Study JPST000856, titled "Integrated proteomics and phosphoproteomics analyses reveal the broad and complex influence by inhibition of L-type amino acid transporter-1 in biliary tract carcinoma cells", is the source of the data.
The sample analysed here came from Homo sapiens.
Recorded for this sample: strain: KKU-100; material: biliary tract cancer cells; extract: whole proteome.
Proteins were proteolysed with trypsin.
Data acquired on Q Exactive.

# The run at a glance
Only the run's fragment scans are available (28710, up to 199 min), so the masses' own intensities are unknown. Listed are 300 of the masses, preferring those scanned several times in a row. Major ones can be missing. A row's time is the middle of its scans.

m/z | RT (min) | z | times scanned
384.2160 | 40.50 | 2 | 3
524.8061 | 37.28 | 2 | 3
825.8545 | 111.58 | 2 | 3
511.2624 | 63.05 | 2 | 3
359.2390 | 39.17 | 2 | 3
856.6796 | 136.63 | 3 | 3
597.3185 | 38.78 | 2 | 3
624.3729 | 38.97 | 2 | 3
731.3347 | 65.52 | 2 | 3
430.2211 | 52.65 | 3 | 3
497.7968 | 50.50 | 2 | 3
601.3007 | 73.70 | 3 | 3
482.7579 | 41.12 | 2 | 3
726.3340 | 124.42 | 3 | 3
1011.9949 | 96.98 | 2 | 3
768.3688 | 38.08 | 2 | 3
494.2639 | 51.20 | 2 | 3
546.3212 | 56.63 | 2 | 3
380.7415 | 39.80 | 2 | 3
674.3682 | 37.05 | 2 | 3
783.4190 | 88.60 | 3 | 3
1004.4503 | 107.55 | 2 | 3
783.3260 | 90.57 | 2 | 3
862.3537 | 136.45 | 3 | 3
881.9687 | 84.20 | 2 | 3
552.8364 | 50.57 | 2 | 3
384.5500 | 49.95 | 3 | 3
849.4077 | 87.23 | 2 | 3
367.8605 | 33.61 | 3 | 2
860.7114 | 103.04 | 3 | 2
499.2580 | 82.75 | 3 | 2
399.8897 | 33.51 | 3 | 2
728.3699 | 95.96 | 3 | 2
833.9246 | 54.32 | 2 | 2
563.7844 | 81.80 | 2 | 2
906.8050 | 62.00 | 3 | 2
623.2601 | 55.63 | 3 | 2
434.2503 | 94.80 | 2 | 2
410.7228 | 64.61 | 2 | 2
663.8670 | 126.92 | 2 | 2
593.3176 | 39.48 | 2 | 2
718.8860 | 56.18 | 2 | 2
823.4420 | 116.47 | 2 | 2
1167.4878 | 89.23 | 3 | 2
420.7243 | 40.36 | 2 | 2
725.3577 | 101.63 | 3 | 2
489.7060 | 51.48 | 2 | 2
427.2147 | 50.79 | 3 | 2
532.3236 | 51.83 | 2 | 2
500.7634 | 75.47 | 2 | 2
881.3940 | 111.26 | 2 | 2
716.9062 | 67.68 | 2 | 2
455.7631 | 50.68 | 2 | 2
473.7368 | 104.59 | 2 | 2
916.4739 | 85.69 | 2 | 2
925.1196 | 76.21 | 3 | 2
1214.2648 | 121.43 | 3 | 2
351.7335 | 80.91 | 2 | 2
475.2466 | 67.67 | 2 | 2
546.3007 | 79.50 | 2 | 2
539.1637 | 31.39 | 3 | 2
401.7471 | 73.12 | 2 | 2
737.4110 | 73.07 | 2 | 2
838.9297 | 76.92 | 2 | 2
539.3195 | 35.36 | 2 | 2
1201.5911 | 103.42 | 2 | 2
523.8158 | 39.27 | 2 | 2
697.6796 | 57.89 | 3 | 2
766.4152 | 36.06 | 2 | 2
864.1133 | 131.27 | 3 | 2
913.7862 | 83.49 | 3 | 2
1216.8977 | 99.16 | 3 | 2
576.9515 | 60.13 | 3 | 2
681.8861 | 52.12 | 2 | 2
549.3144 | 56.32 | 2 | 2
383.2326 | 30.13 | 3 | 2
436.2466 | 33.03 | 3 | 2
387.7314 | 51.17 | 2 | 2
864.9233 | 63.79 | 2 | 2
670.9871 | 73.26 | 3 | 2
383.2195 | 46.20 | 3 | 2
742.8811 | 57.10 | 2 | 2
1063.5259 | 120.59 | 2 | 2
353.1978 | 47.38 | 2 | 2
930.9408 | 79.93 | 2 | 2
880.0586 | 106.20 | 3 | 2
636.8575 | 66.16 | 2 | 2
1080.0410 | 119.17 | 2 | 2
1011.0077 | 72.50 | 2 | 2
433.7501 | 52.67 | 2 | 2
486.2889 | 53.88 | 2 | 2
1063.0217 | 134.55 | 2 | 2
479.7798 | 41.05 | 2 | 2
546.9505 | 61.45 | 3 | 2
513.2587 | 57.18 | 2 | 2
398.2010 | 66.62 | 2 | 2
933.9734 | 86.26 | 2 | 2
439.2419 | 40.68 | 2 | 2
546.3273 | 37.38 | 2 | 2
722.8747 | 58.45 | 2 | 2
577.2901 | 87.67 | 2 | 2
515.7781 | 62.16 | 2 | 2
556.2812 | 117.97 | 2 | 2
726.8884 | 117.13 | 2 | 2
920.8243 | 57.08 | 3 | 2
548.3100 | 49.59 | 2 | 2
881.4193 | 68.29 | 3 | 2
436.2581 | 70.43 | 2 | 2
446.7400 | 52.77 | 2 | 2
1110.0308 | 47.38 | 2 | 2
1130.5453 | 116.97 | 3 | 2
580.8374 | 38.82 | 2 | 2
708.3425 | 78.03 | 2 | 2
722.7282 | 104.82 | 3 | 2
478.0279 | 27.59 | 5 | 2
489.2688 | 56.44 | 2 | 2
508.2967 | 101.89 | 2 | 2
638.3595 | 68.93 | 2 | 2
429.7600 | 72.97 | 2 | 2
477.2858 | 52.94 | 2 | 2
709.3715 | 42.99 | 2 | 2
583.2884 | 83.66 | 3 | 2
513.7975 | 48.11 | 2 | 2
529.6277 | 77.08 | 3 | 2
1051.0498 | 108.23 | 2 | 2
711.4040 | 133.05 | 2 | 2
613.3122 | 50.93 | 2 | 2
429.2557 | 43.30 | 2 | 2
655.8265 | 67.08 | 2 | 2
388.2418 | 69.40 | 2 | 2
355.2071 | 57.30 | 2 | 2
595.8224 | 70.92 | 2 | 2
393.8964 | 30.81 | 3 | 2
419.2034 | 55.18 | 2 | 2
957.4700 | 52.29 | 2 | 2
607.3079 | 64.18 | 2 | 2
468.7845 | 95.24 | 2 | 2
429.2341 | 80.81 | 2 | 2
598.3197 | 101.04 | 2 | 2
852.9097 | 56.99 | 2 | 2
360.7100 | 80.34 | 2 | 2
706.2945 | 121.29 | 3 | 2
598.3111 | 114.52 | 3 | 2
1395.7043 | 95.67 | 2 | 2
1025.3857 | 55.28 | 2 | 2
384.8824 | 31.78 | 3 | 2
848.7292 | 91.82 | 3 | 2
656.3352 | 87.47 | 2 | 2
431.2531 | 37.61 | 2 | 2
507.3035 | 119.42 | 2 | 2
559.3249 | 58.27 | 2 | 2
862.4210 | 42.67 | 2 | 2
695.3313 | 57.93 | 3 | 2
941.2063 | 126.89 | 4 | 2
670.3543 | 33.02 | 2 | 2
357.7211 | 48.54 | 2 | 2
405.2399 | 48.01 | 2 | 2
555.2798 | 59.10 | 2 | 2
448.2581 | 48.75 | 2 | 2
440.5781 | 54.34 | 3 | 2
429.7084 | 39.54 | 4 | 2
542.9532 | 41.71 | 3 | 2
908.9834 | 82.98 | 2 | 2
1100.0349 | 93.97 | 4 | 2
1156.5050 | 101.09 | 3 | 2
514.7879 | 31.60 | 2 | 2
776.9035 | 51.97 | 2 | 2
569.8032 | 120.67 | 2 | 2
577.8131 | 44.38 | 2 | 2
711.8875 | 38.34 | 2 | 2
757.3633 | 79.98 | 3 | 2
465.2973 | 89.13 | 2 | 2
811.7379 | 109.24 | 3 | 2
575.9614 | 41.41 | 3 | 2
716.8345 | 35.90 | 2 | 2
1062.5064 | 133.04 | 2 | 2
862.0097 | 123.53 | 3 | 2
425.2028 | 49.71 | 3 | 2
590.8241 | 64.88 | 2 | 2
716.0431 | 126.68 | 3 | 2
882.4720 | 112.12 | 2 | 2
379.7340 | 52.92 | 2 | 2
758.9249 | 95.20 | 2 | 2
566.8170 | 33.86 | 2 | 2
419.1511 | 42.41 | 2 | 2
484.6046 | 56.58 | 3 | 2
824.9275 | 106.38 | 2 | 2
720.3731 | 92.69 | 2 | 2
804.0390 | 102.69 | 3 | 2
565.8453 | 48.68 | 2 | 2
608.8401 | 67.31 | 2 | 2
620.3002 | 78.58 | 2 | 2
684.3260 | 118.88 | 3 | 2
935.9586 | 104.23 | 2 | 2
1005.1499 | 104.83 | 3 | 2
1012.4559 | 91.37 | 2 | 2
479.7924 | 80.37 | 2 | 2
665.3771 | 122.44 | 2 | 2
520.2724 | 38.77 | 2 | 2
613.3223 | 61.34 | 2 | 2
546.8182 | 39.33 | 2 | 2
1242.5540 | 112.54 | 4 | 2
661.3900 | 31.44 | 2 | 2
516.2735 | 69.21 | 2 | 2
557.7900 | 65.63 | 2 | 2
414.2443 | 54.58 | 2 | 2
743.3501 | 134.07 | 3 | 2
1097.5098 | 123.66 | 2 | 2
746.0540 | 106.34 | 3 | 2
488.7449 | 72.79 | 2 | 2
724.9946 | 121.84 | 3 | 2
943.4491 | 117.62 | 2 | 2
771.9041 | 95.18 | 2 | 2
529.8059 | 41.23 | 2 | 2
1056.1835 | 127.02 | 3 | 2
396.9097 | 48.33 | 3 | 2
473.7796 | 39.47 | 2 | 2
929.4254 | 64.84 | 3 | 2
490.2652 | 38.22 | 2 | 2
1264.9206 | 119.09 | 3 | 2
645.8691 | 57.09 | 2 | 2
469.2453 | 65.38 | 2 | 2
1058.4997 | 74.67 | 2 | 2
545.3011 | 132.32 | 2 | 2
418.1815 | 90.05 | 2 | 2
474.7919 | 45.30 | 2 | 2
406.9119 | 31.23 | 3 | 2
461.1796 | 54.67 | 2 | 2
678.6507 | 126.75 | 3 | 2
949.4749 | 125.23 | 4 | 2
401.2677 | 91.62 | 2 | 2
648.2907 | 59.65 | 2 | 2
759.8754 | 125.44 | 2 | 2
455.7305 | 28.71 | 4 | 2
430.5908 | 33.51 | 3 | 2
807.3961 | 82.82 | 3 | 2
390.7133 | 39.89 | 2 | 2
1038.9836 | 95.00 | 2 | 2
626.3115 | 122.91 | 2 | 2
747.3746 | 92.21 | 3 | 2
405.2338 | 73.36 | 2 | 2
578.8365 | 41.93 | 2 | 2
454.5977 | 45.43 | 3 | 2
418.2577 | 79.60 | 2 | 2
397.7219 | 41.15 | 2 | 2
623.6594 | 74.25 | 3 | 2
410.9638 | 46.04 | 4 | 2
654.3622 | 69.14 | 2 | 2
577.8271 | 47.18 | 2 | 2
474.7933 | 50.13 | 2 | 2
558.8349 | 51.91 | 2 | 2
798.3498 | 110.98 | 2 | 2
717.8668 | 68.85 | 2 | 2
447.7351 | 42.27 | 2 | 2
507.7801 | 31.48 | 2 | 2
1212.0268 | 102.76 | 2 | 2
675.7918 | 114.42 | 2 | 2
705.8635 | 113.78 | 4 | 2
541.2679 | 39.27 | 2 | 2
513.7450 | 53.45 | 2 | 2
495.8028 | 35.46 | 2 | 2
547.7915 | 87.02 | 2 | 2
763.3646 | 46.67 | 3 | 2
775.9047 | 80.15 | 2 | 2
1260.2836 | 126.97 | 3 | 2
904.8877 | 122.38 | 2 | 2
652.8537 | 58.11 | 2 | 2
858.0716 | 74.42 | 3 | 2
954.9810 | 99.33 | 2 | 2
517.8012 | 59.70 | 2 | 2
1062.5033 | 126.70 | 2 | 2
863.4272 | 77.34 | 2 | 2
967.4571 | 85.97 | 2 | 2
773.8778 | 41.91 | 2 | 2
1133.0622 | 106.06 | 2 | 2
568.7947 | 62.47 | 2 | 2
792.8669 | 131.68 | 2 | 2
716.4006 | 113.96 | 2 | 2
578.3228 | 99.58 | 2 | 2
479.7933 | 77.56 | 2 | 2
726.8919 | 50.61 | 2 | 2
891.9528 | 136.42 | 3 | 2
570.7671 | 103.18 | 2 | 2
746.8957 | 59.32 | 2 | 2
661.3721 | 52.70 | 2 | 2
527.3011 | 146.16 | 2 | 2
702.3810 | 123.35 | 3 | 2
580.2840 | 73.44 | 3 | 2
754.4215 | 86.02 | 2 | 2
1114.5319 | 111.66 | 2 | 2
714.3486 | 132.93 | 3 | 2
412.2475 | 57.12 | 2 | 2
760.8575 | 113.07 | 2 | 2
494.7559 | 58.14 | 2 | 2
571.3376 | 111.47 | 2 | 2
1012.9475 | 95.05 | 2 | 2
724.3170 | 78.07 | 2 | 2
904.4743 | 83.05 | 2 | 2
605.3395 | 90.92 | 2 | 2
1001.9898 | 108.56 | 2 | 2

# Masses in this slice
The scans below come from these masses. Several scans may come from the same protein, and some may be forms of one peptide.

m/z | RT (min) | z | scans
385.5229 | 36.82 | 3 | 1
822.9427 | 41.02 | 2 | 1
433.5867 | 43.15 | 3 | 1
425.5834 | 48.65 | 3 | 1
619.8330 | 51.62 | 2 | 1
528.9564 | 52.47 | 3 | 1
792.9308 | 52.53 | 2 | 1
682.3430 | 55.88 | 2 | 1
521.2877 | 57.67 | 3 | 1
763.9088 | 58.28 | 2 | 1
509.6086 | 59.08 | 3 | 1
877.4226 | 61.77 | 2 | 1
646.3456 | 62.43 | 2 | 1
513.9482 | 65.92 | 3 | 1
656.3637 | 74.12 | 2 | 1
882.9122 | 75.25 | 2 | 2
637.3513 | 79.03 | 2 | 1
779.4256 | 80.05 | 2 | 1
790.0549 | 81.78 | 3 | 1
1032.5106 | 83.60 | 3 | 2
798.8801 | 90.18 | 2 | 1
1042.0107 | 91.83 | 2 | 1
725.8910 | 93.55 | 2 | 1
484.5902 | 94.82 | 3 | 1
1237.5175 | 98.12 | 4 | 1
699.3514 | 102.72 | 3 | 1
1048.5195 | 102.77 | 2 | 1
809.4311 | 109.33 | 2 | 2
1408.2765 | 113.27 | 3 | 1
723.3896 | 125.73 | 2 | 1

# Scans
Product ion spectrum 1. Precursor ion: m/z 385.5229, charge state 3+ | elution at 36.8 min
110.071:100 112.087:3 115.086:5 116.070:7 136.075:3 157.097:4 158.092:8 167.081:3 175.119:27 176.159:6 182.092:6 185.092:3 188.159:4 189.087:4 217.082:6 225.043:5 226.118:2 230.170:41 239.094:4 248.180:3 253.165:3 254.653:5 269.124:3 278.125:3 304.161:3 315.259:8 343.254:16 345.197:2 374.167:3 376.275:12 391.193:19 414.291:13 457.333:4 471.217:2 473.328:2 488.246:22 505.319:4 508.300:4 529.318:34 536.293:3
Annotation: no ion series assigned
Leading candidate: no reliable match

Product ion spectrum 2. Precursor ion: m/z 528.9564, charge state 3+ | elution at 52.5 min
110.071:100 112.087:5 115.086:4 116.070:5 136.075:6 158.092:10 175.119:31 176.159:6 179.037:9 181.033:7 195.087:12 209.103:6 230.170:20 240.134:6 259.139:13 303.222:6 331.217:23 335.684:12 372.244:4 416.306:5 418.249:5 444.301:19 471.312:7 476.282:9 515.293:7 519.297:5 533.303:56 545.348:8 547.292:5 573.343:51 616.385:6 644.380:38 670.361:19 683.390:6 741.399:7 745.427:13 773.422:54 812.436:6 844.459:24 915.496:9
Annotation:
y1+ 175.119
y4+ 476.282
y5+ 533.303
y6+ 670.361
y6++ 335.684
y7+ 741.399
y8+ 812.436
b1+ 331.217
b2+ 444.301
b3+ 573.343
b4+ 644.380
b5+ 773.422
b6+ 844.459
b7+ 915.496
y1-NH3+ 158.092
y2-NH3+ 259.139
y5-H2O+ 515.293
a1+ 303.222
a2+ 416.306
a3+ 545.348
a4+ 616.385
a5+ 745.427
int(HG) 195.087
int(AH) 209.103
imm H 110.071
imm R-NH3 112.087
whole tag 230.170
Leading candidate: [TMT6plex]-TIEAEAAHGTVTR, probability 99%

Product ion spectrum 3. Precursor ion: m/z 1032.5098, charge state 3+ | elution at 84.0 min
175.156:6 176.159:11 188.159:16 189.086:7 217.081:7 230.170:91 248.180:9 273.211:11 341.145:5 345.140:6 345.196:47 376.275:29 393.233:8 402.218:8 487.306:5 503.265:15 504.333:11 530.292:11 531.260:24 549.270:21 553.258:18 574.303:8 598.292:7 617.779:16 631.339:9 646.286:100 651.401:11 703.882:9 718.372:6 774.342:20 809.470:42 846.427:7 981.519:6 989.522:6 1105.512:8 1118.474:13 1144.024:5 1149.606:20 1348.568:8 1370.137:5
Annotation:
y1+ 376.275
y2+ 504.333
y3+ 651.401
y5+ 809.470
y7+ 981.519
y9+ 1149.606
y11++ 703.882
y16++ 989.522
b1+ 345.196
b2+ 402.218
b3+ 531.260
b4+ 646.286
b5+ 774.342
b8+ 1118.474
b10+ 1348.568
b19++ 1144.024
y2-NH3+ 487.306
a3+ 503.265
int(DT-CO) 189.086
int(DT) 217.081
int(PAGD) 341.145
int(DQT) 345.140
whole tag 230.170
Leading candidate: [TMT6plex]-DGEDQTQDTELVETRPAGDGTFQK[TMT6plex], probability 99%

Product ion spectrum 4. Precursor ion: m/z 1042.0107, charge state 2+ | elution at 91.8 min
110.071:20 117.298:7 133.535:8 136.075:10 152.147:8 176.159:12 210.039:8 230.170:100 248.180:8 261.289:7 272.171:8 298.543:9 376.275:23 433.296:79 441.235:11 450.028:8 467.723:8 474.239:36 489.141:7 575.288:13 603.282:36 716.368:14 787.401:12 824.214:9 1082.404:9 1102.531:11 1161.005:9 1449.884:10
Annotation:
y1+ 376.275
y2+ 433.296
b2+ 474.239
b3+ 603.282
b4+ 716.368
b5+ 787.401
a3+ 575.288
whole tag 230.170
Leading candidate: [TMT6plex]-EDEIATMEC[Carbamidomethyl]INN[Deamidated]GK[TMT6plex], probability 80% or something else, probability 20%

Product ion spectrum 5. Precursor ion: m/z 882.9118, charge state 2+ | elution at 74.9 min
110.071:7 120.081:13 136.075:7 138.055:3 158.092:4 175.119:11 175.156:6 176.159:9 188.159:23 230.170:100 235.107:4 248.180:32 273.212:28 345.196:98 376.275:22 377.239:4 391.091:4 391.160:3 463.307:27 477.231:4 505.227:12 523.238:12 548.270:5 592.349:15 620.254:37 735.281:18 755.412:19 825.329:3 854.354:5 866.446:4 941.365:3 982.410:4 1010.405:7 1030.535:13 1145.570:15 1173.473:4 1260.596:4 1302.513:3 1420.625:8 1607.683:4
Annotation:
y1+ 376.275
y2+ 463.307
y3+ 592.349
y4+ 755.412
y6+ 1030.535
y7+ 1145.570
y8+ 1260.596
y9+ 1420.625
b1+ 345.196
b2+ 505.227
b3+ 620.254
b4+ 735.281
b6+ 1010.405
b7+ 1173.473
b8+ 1302.513
y5-NH3+ 866.446
a2+ 477.231
a6+ 982.410
int(C[Carbamidomethyl]N[Deamidated]D) 391.091
int(DFQ) 391.160
imm F 120.081
imm Y 136.075
whole tag 230.170
Leading candidate: [TMT6plex]-N[Deamidated]C[Carbamidomethyl]N[Deamidated]DFQYESK[TMT6plex], probability 99%

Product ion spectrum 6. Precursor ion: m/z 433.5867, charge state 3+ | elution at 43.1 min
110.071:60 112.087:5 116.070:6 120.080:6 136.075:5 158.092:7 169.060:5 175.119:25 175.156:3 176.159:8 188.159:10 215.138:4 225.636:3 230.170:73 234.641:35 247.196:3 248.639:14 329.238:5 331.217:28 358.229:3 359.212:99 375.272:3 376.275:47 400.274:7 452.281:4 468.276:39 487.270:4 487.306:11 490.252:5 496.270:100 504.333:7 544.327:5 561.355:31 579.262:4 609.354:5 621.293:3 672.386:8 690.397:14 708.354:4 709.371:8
Annotation:
y1+ 376.275
y2+ 504.333
y3+ 561.355
y4+ 690.397
b1+ 359.212
b2+ 496.270
b2++ 248.639
b3+ 609.354
y2-NH3+ 487.306
y3-NH3+ 544.327
y4-H2O+ 672.386
a1+ 331.217
a2+ 468.276
imm H 110.071
whole tag 230.170
Leading candidate: [TMT6plex]-EHLEGQK[TMT6plex], probability 99%

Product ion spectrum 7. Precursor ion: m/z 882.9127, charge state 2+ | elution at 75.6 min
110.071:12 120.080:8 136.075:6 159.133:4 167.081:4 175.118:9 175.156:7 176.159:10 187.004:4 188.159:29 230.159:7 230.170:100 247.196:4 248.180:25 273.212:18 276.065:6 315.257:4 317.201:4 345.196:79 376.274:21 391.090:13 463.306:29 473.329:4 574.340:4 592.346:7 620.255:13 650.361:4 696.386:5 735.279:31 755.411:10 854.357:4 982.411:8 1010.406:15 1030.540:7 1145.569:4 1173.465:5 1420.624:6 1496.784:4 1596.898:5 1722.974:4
Same precursor as scan 5. The peaks in common include that scan's b7+, y1+, y2+, y3+, y4+, y6+, y7+ and y9+.
Annotation:
y1+ 376.274
y2+ 463.306
y3+ 592.346
y4+ 755.411
y6+ 1030.540
y7+ 1145.569
y9+ 1420.624
b1+ 345.196
b3+ 620.255
b4+ 735.279
b6+ 1010.406
b7+ 1173.465
y3-H2O+ 574.340
a1+ 317.201
a6+ 982.411
int(C[Carbamidomethyl]N[Deamidated]) 276.065
int(C[Carbamidomethyl]N[Deamidated]D) 391.090
imm F 120.080
imm Y 136.075
whole tag 230.170
Leading candidate: [TMT6plex]-N[Deamidated]C[Carbamidomethyl]N[Deamidated]DFQYESK[TMT6plex], probability 99%

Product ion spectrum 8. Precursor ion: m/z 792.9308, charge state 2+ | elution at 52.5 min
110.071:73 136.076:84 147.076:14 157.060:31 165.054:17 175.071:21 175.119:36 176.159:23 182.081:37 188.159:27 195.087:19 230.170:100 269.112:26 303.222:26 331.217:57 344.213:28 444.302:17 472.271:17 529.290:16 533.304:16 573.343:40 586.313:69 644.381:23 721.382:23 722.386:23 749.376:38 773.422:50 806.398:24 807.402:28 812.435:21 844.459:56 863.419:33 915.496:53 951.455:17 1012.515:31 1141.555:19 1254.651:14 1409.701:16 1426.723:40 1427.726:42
The same neutral mass as scan 2, in a different charge state and at about the same time. Recurring here: that scan's b3+, b4+, b5+, b6+, b7+, y1+, y5+ and y8+.
Annotation:
y1+ 175.119
y5+ 533.304
y8+ 812.435
y10+ 1012.515
y11+ 1141.555
y12+ 1254.651
b1+ 331.217
b2+ 444.302
b3+ 573.343
b4+ 644.381
b5+ 773.422
b6+ 844.459
b7+ 915.496
a1+ 303.222
imm H 110.071
whole tag 230.170
Leading candidate: [TMT6plex]-TIEAEAAHGTVTR, probability 99%

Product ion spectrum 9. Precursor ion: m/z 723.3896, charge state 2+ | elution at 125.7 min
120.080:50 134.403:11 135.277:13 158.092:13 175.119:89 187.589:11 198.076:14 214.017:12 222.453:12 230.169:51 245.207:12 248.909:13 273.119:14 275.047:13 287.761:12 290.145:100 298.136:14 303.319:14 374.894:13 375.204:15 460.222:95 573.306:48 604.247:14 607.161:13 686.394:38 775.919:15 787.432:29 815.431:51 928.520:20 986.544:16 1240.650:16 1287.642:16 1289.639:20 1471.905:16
Annotation:
y1+ 175.119
y2+ 290.145
y8+ 986.544
b2+ 460.222
b3+ 573.306
b4+ 686.394
b5+ 815.431
b6+ 928.520
y1-NH3+ 158.092
y2-NH3+ 273.119
a5+ 787.432
whole tag 230.169
Leading candidate: [TMT6plex]-DDILEILDDR, probability 99%

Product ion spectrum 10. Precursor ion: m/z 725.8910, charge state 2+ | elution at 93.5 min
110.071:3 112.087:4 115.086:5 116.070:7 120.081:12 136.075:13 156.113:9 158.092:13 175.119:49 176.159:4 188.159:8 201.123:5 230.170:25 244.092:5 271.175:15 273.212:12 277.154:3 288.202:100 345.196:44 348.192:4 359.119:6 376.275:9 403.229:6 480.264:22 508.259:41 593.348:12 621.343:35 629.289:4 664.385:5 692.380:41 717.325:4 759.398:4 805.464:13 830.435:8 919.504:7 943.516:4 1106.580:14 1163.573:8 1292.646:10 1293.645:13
Annotation:
y1+ 175.119
y2+ 288.202
y3+ 403.229
y6+ 759.398
y7+ 830.435
y8+ 943.516
y9+ 1106.580
b1+ 345.196
b2+ 508.259
b3+ 621.343
b4+ 692.380
b5+ 805.464
b6+ 919.504
b8+ 1163.573
y1-NH3+ 158.092
y2-NH3+ 271.175
y5-NH3+ 629.289
a2+ 480.264
a3+ 593.348
a4+ 664.385
int(NE) 244.092
int(YI) 277.154
int(YIA) 348.192
int(NED) 359.119
imm R-NH3 112.087
imm Y 136.075
whole tag 230.170
Leading candidate: [TMT6plex]-DYIALNEDLR, probability 90% or [TMT6plex]-DYLALNEDLR, probability 5%
The sequence fits with Ile and with Leu.

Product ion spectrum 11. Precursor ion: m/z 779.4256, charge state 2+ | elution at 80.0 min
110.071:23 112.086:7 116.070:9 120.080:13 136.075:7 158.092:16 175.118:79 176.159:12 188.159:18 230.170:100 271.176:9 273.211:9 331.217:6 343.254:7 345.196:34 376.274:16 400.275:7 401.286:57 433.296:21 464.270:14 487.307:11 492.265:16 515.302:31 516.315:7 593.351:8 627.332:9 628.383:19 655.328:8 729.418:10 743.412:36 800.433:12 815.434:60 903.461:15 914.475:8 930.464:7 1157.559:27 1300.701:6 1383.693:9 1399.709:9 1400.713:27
Annotation:
y1+ 175.118
y3+ 401.286
y4+ 516.315
y7+ 815.434
y8+ 930.464
b2+ 515.302
b3+ 628.383
b4+ 743.412
b5+ 800.433
b6+ 914.475
b8+ 1157.559
y1-NH3+ 158.092
y2-NH3+ 271.176
y10-H2O++ 627.332
a2+ 487.307
imm R-NH3 112.086
whole tag 230.170
Leading candidate: [TMT6plex]-GK[Succinyl]LDGNQDLIR, probability 90%

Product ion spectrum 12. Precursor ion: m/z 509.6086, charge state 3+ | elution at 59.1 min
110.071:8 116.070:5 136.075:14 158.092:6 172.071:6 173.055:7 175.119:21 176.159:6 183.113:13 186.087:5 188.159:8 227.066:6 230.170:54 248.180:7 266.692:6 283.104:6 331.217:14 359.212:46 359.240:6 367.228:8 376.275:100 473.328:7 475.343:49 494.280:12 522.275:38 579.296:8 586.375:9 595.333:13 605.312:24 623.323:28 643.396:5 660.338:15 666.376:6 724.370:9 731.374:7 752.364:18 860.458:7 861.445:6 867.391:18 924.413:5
Annotation:
y1+ 376.275
y2+ 475.343
b1+ 359.212
b2+ 522.275
b3+ 623.323
b4+ 752.364
b5+ 867.391
b6+ 924.413
y3-NH3+ 586.375
y4-NH3+ 643.396
b3-H2O+ 605.312
a1+ 331.217
a2+ 494.280
a3+ 595.333
a4+ 724.370
int(GQ-CO) 158.092
int(DG) 173.055
int(GQ) 186.087
imm Y 136.075
whole tag 230.170
Leading candidate: [TMT6plex]-EYTEDGQVK[TMT6plex], probability 99%

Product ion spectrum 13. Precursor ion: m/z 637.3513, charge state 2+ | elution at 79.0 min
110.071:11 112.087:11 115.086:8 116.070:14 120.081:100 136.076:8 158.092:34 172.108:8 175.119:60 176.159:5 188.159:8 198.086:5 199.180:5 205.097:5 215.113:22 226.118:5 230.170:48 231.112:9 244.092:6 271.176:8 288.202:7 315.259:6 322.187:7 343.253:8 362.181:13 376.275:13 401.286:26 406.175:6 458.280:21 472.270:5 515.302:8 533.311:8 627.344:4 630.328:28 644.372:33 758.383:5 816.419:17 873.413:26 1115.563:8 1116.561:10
Relative to scan 11, the neutral mass is about 284.15 Da lighter. Recurring here: that scan's y1+ and y3+. Moved by the same mass: that scan's b6+ to 630.328 (b4+ here), b8+ to 873.413 (b6+ here).
Annotation:
y1+ 175.119
y2+ 288.202
y3+ 401.286
y5+ 644.372
y7+ 816.419
b1+ 343.253
b2+ 458.280
b3+ 515.302
b4+ 630.328
b5+ 758.383
b6+ 873.413
y1-NH3+ 158.092
y2-NH3+ 271.176
y5-NH3+ 627.344
a1+ 315.259
int(N[Deamidated]Q) 244.092
imm R-NH3 112.087
whole tag 230.170
Leading candidate: [TMT6plex]-LDGN[Deamidated]QDLIR, probability 99%

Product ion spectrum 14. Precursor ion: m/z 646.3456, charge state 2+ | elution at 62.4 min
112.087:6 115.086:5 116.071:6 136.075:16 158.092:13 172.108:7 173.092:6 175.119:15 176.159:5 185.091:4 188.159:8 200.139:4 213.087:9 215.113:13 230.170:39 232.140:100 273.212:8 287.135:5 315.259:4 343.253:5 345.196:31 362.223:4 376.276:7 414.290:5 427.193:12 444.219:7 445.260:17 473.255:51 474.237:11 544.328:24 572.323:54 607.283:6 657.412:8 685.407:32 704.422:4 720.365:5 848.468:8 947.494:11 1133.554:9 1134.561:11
Annotation:
y1+ 175.119
y2+ 232.140
y4+ 444.219
y5+ 607.283
y6+ 720.365
y8+ 947.494
b1+ 345.196
b2+ 473.255
b3+ 572.323
b4+ 685.407
b5+ 848.468
y1-NH3+ 158.092
y2-NH3+ 215.113
y4-NH3+ 427.193
a2+ 445.260
a3+ 544.328
a4+ 657.412
int(PD-CO) 185.091
int(PD) 213.087
imm R-NH3 112.087
imm Y 136.075
whole tag 230.170
Leading candidate: [TMT6plex]-DQVIYPDGR, probability 99%

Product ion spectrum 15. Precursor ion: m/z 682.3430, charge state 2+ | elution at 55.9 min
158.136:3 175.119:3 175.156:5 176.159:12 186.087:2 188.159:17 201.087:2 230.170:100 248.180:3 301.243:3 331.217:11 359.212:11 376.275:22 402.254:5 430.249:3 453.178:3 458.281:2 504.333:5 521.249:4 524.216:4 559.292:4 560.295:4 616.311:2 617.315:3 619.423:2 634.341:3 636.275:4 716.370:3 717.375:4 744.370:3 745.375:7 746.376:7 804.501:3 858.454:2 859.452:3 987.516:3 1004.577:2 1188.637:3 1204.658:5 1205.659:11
Annotation:
y1+ 175.119
y4+ 521.249
y5+ 636.275
whole tag 230.170
Leading candidate: [TMT6plex]-LQAAN[Deamidated]DSVC[Carbamidomethyl]R, probability 40% or something else, probability 60%

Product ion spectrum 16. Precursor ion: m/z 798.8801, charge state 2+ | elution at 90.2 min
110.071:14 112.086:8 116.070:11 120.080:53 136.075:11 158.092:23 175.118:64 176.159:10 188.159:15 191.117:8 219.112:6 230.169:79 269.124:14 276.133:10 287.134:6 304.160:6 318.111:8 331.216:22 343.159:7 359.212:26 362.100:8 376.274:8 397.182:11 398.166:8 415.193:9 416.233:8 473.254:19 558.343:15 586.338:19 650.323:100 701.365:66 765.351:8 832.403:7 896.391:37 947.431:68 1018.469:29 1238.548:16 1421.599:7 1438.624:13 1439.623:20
Annotation:
y1+ 175.118
y2+ 304.160
y5+ 650.323
y6+ 765.351
y7+ 896.391
y11+ 1238.548
b1+ 359.212
b2+ 416.233
b3+ 473.254
b4+ 586.338
b5+ 701.365
b6+ 832.403
b7+ 947.431
b8+ 1018.469
y1-NH3+ 158.092
y2-NH3+ 287.134
y3-NH3+ 415.193
a1+ 331.216
a4+ 558.343
int(AF-CO) 191.117
int(AF) 219.112
int(FQ) 276.133
int(MDA) 318.111
int(GGID) 343.159
int(DMD) 362.100
imm R-NH3 112.086
imm F 120.080
whole tag 230.169
Leading candidate: [TMT6plex]-EGGIDMDAFQER, probability 99%

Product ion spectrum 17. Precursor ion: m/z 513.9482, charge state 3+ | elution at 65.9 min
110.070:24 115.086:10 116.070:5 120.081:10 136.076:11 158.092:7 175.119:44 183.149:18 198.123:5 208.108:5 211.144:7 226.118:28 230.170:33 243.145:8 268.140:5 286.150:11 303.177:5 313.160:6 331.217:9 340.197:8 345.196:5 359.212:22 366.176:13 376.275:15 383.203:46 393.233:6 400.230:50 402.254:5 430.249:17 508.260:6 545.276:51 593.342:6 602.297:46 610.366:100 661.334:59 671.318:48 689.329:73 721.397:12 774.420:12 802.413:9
Annotation:
y1+ 175.119
y2+ 303.177
y3+ 400.230
y5+ 610.366
b1+ 359.212
b2+ 430.249
b3+ 545.276
b4+ 602.297
b5+ 689.329
b6+ 802.413
y1-NH3+ 158.092
y2-NH3+ 286.150
y3-NH3+ 383.203
y5-NH3+ 593.342
y6-NH3+ 721.397
b5-H2O+ 671.318
a1+ 331.217
a2+ 402.254
a5+ 661.334
a6+ 774.420
int(PL-CO) 183.149
int(QP-CO) 198.123
int(PL) 211.144
int(QP) 226.118
whole tag 230.170
Leading candidate: [TMT6plex]-EADGSLQPLPQR, probability 99%

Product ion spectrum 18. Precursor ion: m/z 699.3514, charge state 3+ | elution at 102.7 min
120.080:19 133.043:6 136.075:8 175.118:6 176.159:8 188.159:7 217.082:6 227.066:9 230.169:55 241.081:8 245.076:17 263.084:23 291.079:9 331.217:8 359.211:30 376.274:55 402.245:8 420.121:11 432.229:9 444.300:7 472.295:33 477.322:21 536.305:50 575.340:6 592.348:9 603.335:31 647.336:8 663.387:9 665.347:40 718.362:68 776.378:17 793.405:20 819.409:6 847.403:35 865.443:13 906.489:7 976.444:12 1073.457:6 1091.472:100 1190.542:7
Annotation:
y1+ 376.274
y2+ 536.305
y3+ 665.347
y4+ 793.405
y5+ 906.489
b1+ 359.211
b2+ 472.295
b3+ 603.335
b4+ 718.362
b5+ 847.403
b6+ 976.444
b7+ 1091.472
b8+ 1190.542
y3-H2O+ 647.336
y4-NH3+ 776.378
b7-H2O+ 1073.457
a1+ 331.217
a2+ 444.300
a3+ 575.340
a5+ 819.409
int(DE-CO) 217.082
int(DE-H2O) 227.066
int(DE) 245.076
imm C(cam) 133.043
whole tag 230.169
Leading candidate: [TMT6plex]-ELMDEEDVLQEC[Carbamidomethyl]K[TMT6plex], probability 99%

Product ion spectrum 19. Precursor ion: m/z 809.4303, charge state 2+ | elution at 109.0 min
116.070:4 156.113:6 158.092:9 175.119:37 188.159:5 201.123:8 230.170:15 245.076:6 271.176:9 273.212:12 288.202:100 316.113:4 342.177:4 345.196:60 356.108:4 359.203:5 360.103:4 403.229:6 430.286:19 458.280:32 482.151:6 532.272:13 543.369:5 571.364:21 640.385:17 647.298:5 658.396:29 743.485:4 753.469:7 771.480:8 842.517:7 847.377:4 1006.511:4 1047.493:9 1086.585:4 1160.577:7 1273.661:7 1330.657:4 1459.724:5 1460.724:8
Annotation:
y1+ 175.119
y2+ 288.202
y3+ 403.229
y4+ 532.272
y5+ 647.298
y7+ 847.377
y9+ 1047.493
y10+ 1160.577
y11+ 1273.661
b1+ 345.196
b2+ 458.280
b3+ 571.364
b4+ 658.396
b5+ 771.480
b6+ 842.517
b8+ 1086.585
b10+ 1330.657
y1-NH3+ 158.092
y2-NH3+ 271.176
b4-H2O+ 640.385
b5-H2O+ 753.469
a2+ 430.286
a3+ 543.369
a5+ 743.485
int(IS) 201.123
int(ED) 245.076
int(AED) 316.113
int(DED) 360.103
whole tag 230.170
Leading candidate: [TMT6plex]-DIISIAEDEDLR, probability 99%

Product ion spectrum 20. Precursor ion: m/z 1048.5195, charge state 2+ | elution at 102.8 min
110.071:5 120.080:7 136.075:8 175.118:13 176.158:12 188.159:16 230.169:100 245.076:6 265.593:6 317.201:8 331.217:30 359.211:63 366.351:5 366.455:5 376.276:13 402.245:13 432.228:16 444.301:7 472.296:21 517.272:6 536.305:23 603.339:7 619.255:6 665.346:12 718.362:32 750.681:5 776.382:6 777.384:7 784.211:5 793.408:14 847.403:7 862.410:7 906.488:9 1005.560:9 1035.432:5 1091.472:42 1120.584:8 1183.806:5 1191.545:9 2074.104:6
The same neutral mass as scan 18, at another charge and at about the same time. The peaks in common include that scan's b4+, b5+, b7+, y1+, y2+, y3+, y4+ and y5+.
Annotation:
y1+ 376.276
y2+ 536.305
y3+ 665.346
y4+ 793.408
y5+ 906.488
y6+ 1005.560
y7+ 1120.584
b1+ 359.211
b2+ 472.296
b3+ 603.339
b4+ 718.362
b5+ 847.403
b7+ 1091.472
y4-NH3+ 776.382
a1+ 331.217
a2+ 444.301
int(DE) 245.076
whole tag 230.169
Leading candidate: [TMT6plex]-ELMDEEDVLQEC[Carbamidomethyl]K[TMT6plex], probability 99%

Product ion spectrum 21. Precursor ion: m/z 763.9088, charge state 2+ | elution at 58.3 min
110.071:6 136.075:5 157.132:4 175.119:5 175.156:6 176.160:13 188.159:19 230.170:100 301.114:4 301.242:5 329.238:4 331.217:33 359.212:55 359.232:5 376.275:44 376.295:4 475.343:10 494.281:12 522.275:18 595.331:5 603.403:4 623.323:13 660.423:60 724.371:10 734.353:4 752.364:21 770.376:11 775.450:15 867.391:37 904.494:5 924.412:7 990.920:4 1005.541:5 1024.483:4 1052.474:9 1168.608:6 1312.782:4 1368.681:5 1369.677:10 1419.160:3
Same neutral mass as scan 12, at another charge. Recurring here: scan 12's b1+, b2+, b3+, b4+, b5+, b6+, y1+ and y2+.
Annotation:
y1+ 376.275
y2+ 475.343
y3+ 603.403
y4+ 660.423
y5+ 775.450
y6+ 904.494
y7+ 1005.541
y8+ 1168.608
b1+ 359.212
b2+ 522.275
b3+ 623.323
b4+ 752.364
b5+ 867.391
b6+ 924.412
b7+ 1052.474
b4-H2O+ 734.353
a1+ 331.217
a2+ 494.281
a3+ 595.331
a4+ 724.371
a7+ 1024.483
int(DGQ) 301.114
imm Y 136.075
whole tag 230.170
Leading candidate: [TMT6plex]-EYTEDGQVK[TMT6plex], probability 99%

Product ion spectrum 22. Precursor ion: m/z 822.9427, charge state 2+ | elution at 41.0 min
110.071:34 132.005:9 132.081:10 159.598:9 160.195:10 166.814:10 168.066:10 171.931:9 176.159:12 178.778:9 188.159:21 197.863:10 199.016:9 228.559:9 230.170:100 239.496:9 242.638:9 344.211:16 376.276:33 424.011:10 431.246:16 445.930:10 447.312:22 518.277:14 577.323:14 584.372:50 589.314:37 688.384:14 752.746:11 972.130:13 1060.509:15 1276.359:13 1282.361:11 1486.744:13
Annotation: no ion series assigned
Leading candidate: unknown

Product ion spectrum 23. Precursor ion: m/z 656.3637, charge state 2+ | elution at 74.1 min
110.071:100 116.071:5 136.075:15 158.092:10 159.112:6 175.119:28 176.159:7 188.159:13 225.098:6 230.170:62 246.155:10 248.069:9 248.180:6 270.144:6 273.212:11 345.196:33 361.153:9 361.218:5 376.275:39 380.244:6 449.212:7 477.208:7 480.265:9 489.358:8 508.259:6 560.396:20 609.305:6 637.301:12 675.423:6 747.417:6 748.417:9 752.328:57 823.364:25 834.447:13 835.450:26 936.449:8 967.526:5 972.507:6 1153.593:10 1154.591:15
Annotation:
y1+ 376.275
y2+ 489.358
y3+ 560.396
y4+ 675.423
y6+ 967.526
b1+ 345.196
b2+ 508.259
b3+ 637.301
b4+ 752.328
b5+ 823.364
b6+ 936.449
a2+ 480.265
a3+ 609.305
imm Y 136.075
whole tag 230.170
Leading candidate: [TMT6plex]-DYEN[Deamidated]AIK[TMT6plex], probability 99%

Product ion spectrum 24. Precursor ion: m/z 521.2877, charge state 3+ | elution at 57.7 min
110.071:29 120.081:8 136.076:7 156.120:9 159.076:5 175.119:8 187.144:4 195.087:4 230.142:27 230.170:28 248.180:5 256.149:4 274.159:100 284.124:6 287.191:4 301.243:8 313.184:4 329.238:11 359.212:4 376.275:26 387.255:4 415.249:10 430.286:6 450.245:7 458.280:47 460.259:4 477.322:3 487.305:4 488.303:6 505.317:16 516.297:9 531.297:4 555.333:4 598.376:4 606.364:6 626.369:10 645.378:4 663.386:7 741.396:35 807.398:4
Annotation:
y1+ 376.275
y2+ 505.317
y3+ 606.364
y4+ 663.386
b1+ 329.238
b2+ 458.280
b3+ 555.333
b4+ 626.369
b5+ 741.396
y2-H2O+ 487.305
y4-H2O+ 645.378
a1+ 301.243
a2+ 430.286
a4+ 598.376
int(PAD) 284.124
whole tag 230.170
Leading candidate: [TMT6plex]-VEPADASGTEK[TMT6plex], probability 99%

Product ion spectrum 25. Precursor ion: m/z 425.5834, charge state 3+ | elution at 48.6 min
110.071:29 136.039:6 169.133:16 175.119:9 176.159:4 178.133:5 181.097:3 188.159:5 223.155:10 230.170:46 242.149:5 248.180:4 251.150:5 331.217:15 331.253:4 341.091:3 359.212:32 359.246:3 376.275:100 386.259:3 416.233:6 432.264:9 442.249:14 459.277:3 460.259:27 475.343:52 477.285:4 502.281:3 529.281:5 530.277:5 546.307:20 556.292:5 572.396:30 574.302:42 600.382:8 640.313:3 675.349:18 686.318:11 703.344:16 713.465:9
Annotation:
y1+ 376.275
y2+ 475.343
y3+ 572.396
b1+ 359.212
b2+ 460.259
b3+ 574.302
b4+ 703.344
y1-NH3+ 359.246
b2-H2O+ 442.249
b3-H2O+ 556.292
b4-NH3+ 686.318
a1+ 331.217
a2+ 432.264
a3+ 546.307
a4+ 675.349
whole tag 230.170
Leading candidate: [TMT6plex]-ETNEPVK[TMT6plex], probability 99%

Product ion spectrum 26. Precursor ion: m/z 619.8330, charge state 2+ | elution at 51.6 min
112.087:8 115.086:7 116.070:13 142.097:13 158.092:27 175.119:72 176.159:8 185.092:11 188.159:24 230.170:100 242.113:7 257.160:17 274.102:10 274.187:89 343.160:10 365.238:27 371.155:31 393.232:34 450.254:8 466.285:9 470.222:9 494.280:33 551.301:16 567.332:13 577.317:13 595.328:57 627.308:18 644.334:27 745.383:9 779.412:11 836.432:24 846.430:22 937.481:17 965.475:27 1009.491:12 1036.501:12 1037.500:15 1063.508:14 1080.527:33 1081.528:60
Annotation:
y1+ 175.119
y2+ 274.187
y6+ 644.334
y7+ 745.383
y8+ 846.430
b1+ 393.232
b2+ 494.280
b3+ 595.328
b5+ 779.412
b6+ 836.432
b7+ 965.475
y1-NH3+ 158.092
y2-NH3+ 257.160
y6-NH3+ 627.308
b3-H2O+ 577.317
a1+ 365.238
a2+ 466.285
a3+ 567.332
a7+ 937.481
int(PS) 185.092
int(PSG) 242.113
int(SGE) 274.102
int(TPSG) 343.160
int(PSGE) 371.155
int(PSGEV) 470.222
imm R-NH3 112.087
whole tag 230.170
Leading candidate: [TMT6plex]-YTTPSGEVR, probability 99%

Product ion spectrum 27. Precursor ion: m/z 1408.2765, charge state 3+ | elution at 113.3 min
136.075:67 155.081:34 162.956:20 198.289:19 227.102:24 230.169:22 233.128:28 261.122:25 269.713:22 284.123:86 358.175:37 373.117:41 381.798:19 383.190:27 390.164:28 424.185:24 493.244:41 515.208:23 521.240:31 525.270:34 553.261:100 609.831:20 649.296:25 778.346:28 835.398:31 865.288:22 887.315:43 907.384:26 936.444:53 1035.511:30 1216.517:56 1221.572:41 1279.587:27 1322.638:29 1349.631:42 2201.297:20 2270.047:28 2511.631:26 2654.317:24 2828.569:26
Annotation:
y10+ 1216.517
b2+ 553.261
b5+ 835.398
b6+ 936.444
b7+ 1035.511
b9+ 1221.572
b11+ 1349.631
a2+ 525.270
int(PGE) 284.123
int(YPP) 358.175
int(DC[Carbamidomethyl]P) 373.117
int(PGEV) 383.190
int(PEY) 390.164
int(PYY) 424.185
int(PSGTGD) 515.208
int(YPPY) 521.240
int(PPYYQ) 649.296
imm Y 136.075
whole tag 230.169
Leading candidate: [TMT6plex]-YC[Carbamidomethyl]PQGTVADGAPSGTGDC[Carbamidomethyl]PDPGEVPEYPPYYQEEAGY, probability 60% or something else, probability 40%

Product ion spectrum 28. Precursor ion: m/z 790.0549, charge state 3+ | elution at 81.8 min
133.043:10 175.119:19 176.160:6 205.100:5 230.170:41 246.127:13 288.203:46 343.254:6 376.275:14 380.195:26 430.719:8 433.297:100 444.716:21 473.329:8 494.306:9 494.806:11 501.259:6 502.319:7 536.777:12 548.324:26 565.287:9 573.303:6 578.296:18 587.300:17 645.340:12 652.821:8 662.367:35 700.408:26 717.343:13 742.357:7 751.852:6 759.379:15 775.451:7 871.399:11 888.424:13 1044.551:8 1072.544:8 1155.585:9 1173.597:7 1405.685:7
Annotation:
y1+ 376.275
y2+ 433.297
y3+ 548.324
y4+ 662.367
y5+ 775.451
b4+ 759.379
b4++ 380.195
b5+ 888.424
b5++ 444.716
b6++ 501.259
b7+ 1072.544
b7++ 536.777
b8+ 1173.597
b8++ 587.300
b9++ 652.821
b10++ 717.343
y4-NH3+ 645.340
b4-NH3+ 742.357
b5-NH3+ 871.399
b8-H2O+ 1155.585
b8-H2O++ 578.296
a7+ 1044.551
imm C(cam) 133.043
whole tag 230.170
Leading candidate: [TMT6plex]-EREDEIATMEC[Carbamidomethyl]INN[Deamidated]GK[TMT6plex], probability 99%

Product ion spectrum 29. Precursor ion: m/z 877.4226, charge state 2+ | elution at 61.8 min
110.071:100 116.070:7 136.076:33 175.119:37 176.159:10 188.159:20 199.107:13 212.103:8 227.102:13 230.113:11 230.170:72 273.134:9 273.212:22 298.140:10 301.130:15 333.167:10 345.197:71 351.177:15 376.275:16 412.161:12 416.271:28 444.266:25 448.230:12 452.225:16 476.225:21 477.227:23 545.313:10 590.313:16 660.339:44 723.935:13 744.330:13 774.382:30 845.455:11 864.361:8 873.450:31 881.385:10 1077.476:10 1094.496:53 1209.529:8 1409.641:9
Annotation:
y1+ 175.119
y3+ 452.225
y5+ 744.330
y6+ 881.385
y8+ 1094.496
y9+ 1209.529
y11+ 1409.641
b1+ 345.197
b2+ 444.266
b3+ 545.313
b4+ 660.339
b5+ 774.382
b6+ 873.450
y6-NH3+ 864.361
y8-NH3+ 1077.476
a2+ 416.271
a6+ 845.455
int(HY-CO) 273.134
int(HY) 301.130
int(NVH) 351.177
imm H 110.071
imm Y 136.076
whole tag 230.170
Leading candidate: [TMT6plex]-DVTN[Deamidated]NVHYENYR, probability 99%

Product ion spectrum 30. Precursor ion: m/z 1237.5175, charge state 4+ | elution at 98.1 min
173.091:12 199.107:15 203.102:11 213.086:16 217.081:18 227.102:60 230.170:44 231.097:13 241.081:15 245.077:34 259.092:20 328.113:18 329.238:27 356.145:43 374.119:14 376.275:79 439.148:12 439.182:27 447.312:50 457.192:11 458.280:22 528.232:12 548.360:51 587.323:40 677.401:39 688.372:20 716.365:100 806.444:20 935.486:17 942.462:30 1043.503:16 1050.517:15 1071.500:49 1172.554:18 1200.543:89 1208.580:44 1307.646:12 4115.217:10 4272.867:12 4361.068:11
Annotation: no ion series assigned
Leading candidate: unidentified

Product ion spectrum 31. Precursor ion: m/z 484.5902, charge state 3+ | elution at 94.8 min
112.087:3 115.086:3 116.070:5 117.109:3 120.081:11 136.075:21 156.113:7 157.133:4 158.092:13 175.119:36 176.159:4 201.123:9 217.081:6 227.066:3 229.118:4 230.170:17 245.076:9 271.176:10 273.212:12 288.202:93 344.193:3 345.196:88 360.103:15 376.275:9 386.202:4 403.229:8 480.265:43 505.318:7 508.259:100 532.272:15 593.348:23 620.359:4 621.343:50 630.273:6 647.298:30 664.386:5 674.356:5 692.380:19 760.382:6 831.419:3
Relative to scan 10, this peptide measures about 0.98 Da heavier. The peaks in common include scan 10's b1+, b2+, b3+, b4+, y1+, y2+ and y3+. Shifted by that mass: scan 10's y6+ to 760.382, y7+ to 831.419.
Annotation:
y1+ 175.119
y2+ 288.202
y3+ 403.229
y4+ 532.272
y5+ 647.298
y6+ 760.382
y7+ 831.419
b1+ 345.196
b2+ 508.259
b3+ 621.343
b4+ 692.380
y1-NH3+ 158.092
y2-NH3+ 271.176
y3-NH3+ 386.202
y5-NH3+ 630.273
a2+ 480.265
a3+ 593.348
a4+ 664.386
int(LN[Deamidated]-CO) 201.123
int(N[Deamidated]E-CO) 217.081
int(N[Deamidated]E-H2O) 227.066
int(LN[Deamidated]) 229.118
int(N[Deamidated]E) 245.076
int(N[Deamidated]ED) 360.103
imm R-NH3 112.087
imm Y 136.075
whole tag 230.170
Leading candidate: [TMT6plex]-DYIALN[Deamidated]EDLR, probability 90% or [TMT6plex]-DYLALN[Deamidated]EDLR, probability 5%
The sequence fits with Ile and with Leu.

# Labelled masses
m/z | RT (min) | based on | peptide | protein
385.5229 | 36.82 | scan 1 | unassigned | -
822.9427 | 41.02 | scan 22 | unassigned | -
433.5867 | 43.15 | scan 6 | [TMT6plex]-EHLEGQK[TMT6plex] | ZFR
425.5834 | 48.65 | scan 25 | [TMT6plex]-ETNEPVK[TMT6plex] | XRCC6
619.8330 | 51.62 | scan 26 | [TMT6plex]-YTTPSGEVR | NPEPPS (or a close relative)
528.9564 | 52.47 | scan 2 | [TMT6plex]-TIEAEAAHGTVTR | IDH2
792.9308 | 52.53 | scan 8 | [TMT6plex]-TIEAEAAHGTVTR | IDH2
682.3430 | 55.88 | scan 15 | [TMT6plex]-LQAAN[Deamidated]DSVC[Carbamidomethyl]R (only a guess) | BLOC1S5, if the peptide is right
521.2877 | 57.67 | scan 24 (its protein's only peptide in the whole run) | [TMT6plex]-VEPADASGTEK[TMT6plex] | ALDH9A1 (rests on one peptide)
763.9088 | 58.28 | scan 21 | [TMT6plex]-EYTEDGQVK[TMT6plex] | TMEM43
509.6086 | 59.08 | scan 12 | [TMT6plex]-EYTEDGQVK[TMT6plex] | TMEM43
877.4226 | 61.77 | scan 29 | [TMT6plex]-DVTN[Deamidated]NVHYENYR | SEPTIN7
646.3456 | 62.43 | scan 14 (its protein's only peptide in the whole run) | [TMT6plex]-DQVIYPDGR | ABCD3 (rests on one peptide)
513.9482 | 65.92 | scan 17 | [TMT6plex]-EADGSLQPLPQR | AARS2
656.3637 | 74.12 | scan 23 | [TMT6plex]-DYEN[Deamidated]AIK[TMT6plex] | PPP5C
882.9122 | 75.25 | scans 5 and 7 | [TMT6plex]-N[Deamidated]C[Carbamidomethyl]N[Deamidated]DFQYESK[TMT6plex] | YWHAH
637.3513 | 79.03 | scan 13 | [TMT6plex]-LDGN[Deamidated]QDLIR | IDH2
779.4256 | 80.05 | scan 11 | [TMT6plex]-GK[Succinyl]LDGNQDLIR | IDH2
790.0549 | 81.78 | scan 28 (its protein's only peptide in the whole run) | [TMT6plex]-EREDEIATMEC[Carbamidomethyl]INN[Deamidated]GK[TMT6plex] | ALDH9A1 (rests on one peptide)
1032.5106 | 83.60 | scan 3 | [TMT6plex]-DGEDQTQDTELVETRPAGDGTFQK[TMT6plex] | HLA-A (or a close relative)
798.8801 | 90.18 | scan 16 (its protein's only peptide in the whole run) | [TMT6plex]-EGGIDMDAFQER | GTF2E1 (rests on one peptide)
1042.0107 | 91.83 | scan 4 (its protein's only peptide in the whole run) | [TMT6plex]-EDEIATMEC[Carbamidomethyl]INN[Deamidated]GK[TMT6plex] (uncertain) | ALDH9A1, if the peptide is right (rests on one peptide)
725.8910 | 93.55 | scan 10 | [TMT6plex]-DYIALNEDLR | HLA-A (or a close relative)
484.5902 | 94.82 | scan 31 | [TMT6plex]-DYIALN[Deamidated]EDLR | HLA-A (or a close relative)
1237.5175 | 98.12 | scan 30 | unassigned | -
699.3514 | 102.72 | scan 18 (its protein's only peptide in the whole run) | [TMT6plex]-ELMDEEDVLQEC[Carbamidomethyl]K[TMT6plex] | PPP6R3 (rests on one peptide)
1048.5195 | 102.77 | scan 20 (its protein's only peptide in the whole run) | [TMT6plex]-ELMDEEDVLQEC[Carbamidomethyl]K[TMT6plex] | PPP6R3 (rests on one peptide)
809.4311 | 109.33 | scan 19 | [TMT6plex]-DIISIAEDEDLR | XRCC6
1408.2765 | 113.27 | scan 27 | [TMT6plex]-YC[Carbamidomethyl]PQGTVADGAPSGTGDC[Carbamidomethyl]PDPGEVPEYPPYYQEEAGY (uncertain) | CNN2, if the peptide is right
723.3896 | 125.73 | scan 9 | [TMT6plex]-DDILEILDDR | EPS8

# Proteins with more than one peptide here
- Scans 2, 8, 11 and 13: 3 peptides of Isocitrate dehydrogenase [NADP], mitochondrial (IDH2, P48735). These scans cover residues 341-353 and 383-393 of its 452 residues.
- Scans 3, 10 and 31: 2 peptides of HLA class I histocompatibility antigen, A alpha chain (HLA-A, P04439). These scans cover residues 146-155 and 244-267 of its 365 residues. Each could also come from a close relative.
- Scans 19 and 25: 2 peptides of X-ray repair cross-complementing protein 6 (XRCC6, P12956). These scans cover residues 219-230 and 291-297 of its 609 residues.
- Scans 24 and 28: 2 peptides of 4-trimethylaminobutyraldehyde dehydrogenase (ALDH9A1, P49189). These scans cover residues 20-30 and 86-101 of its 494 residues. Scan 4 may belong here too.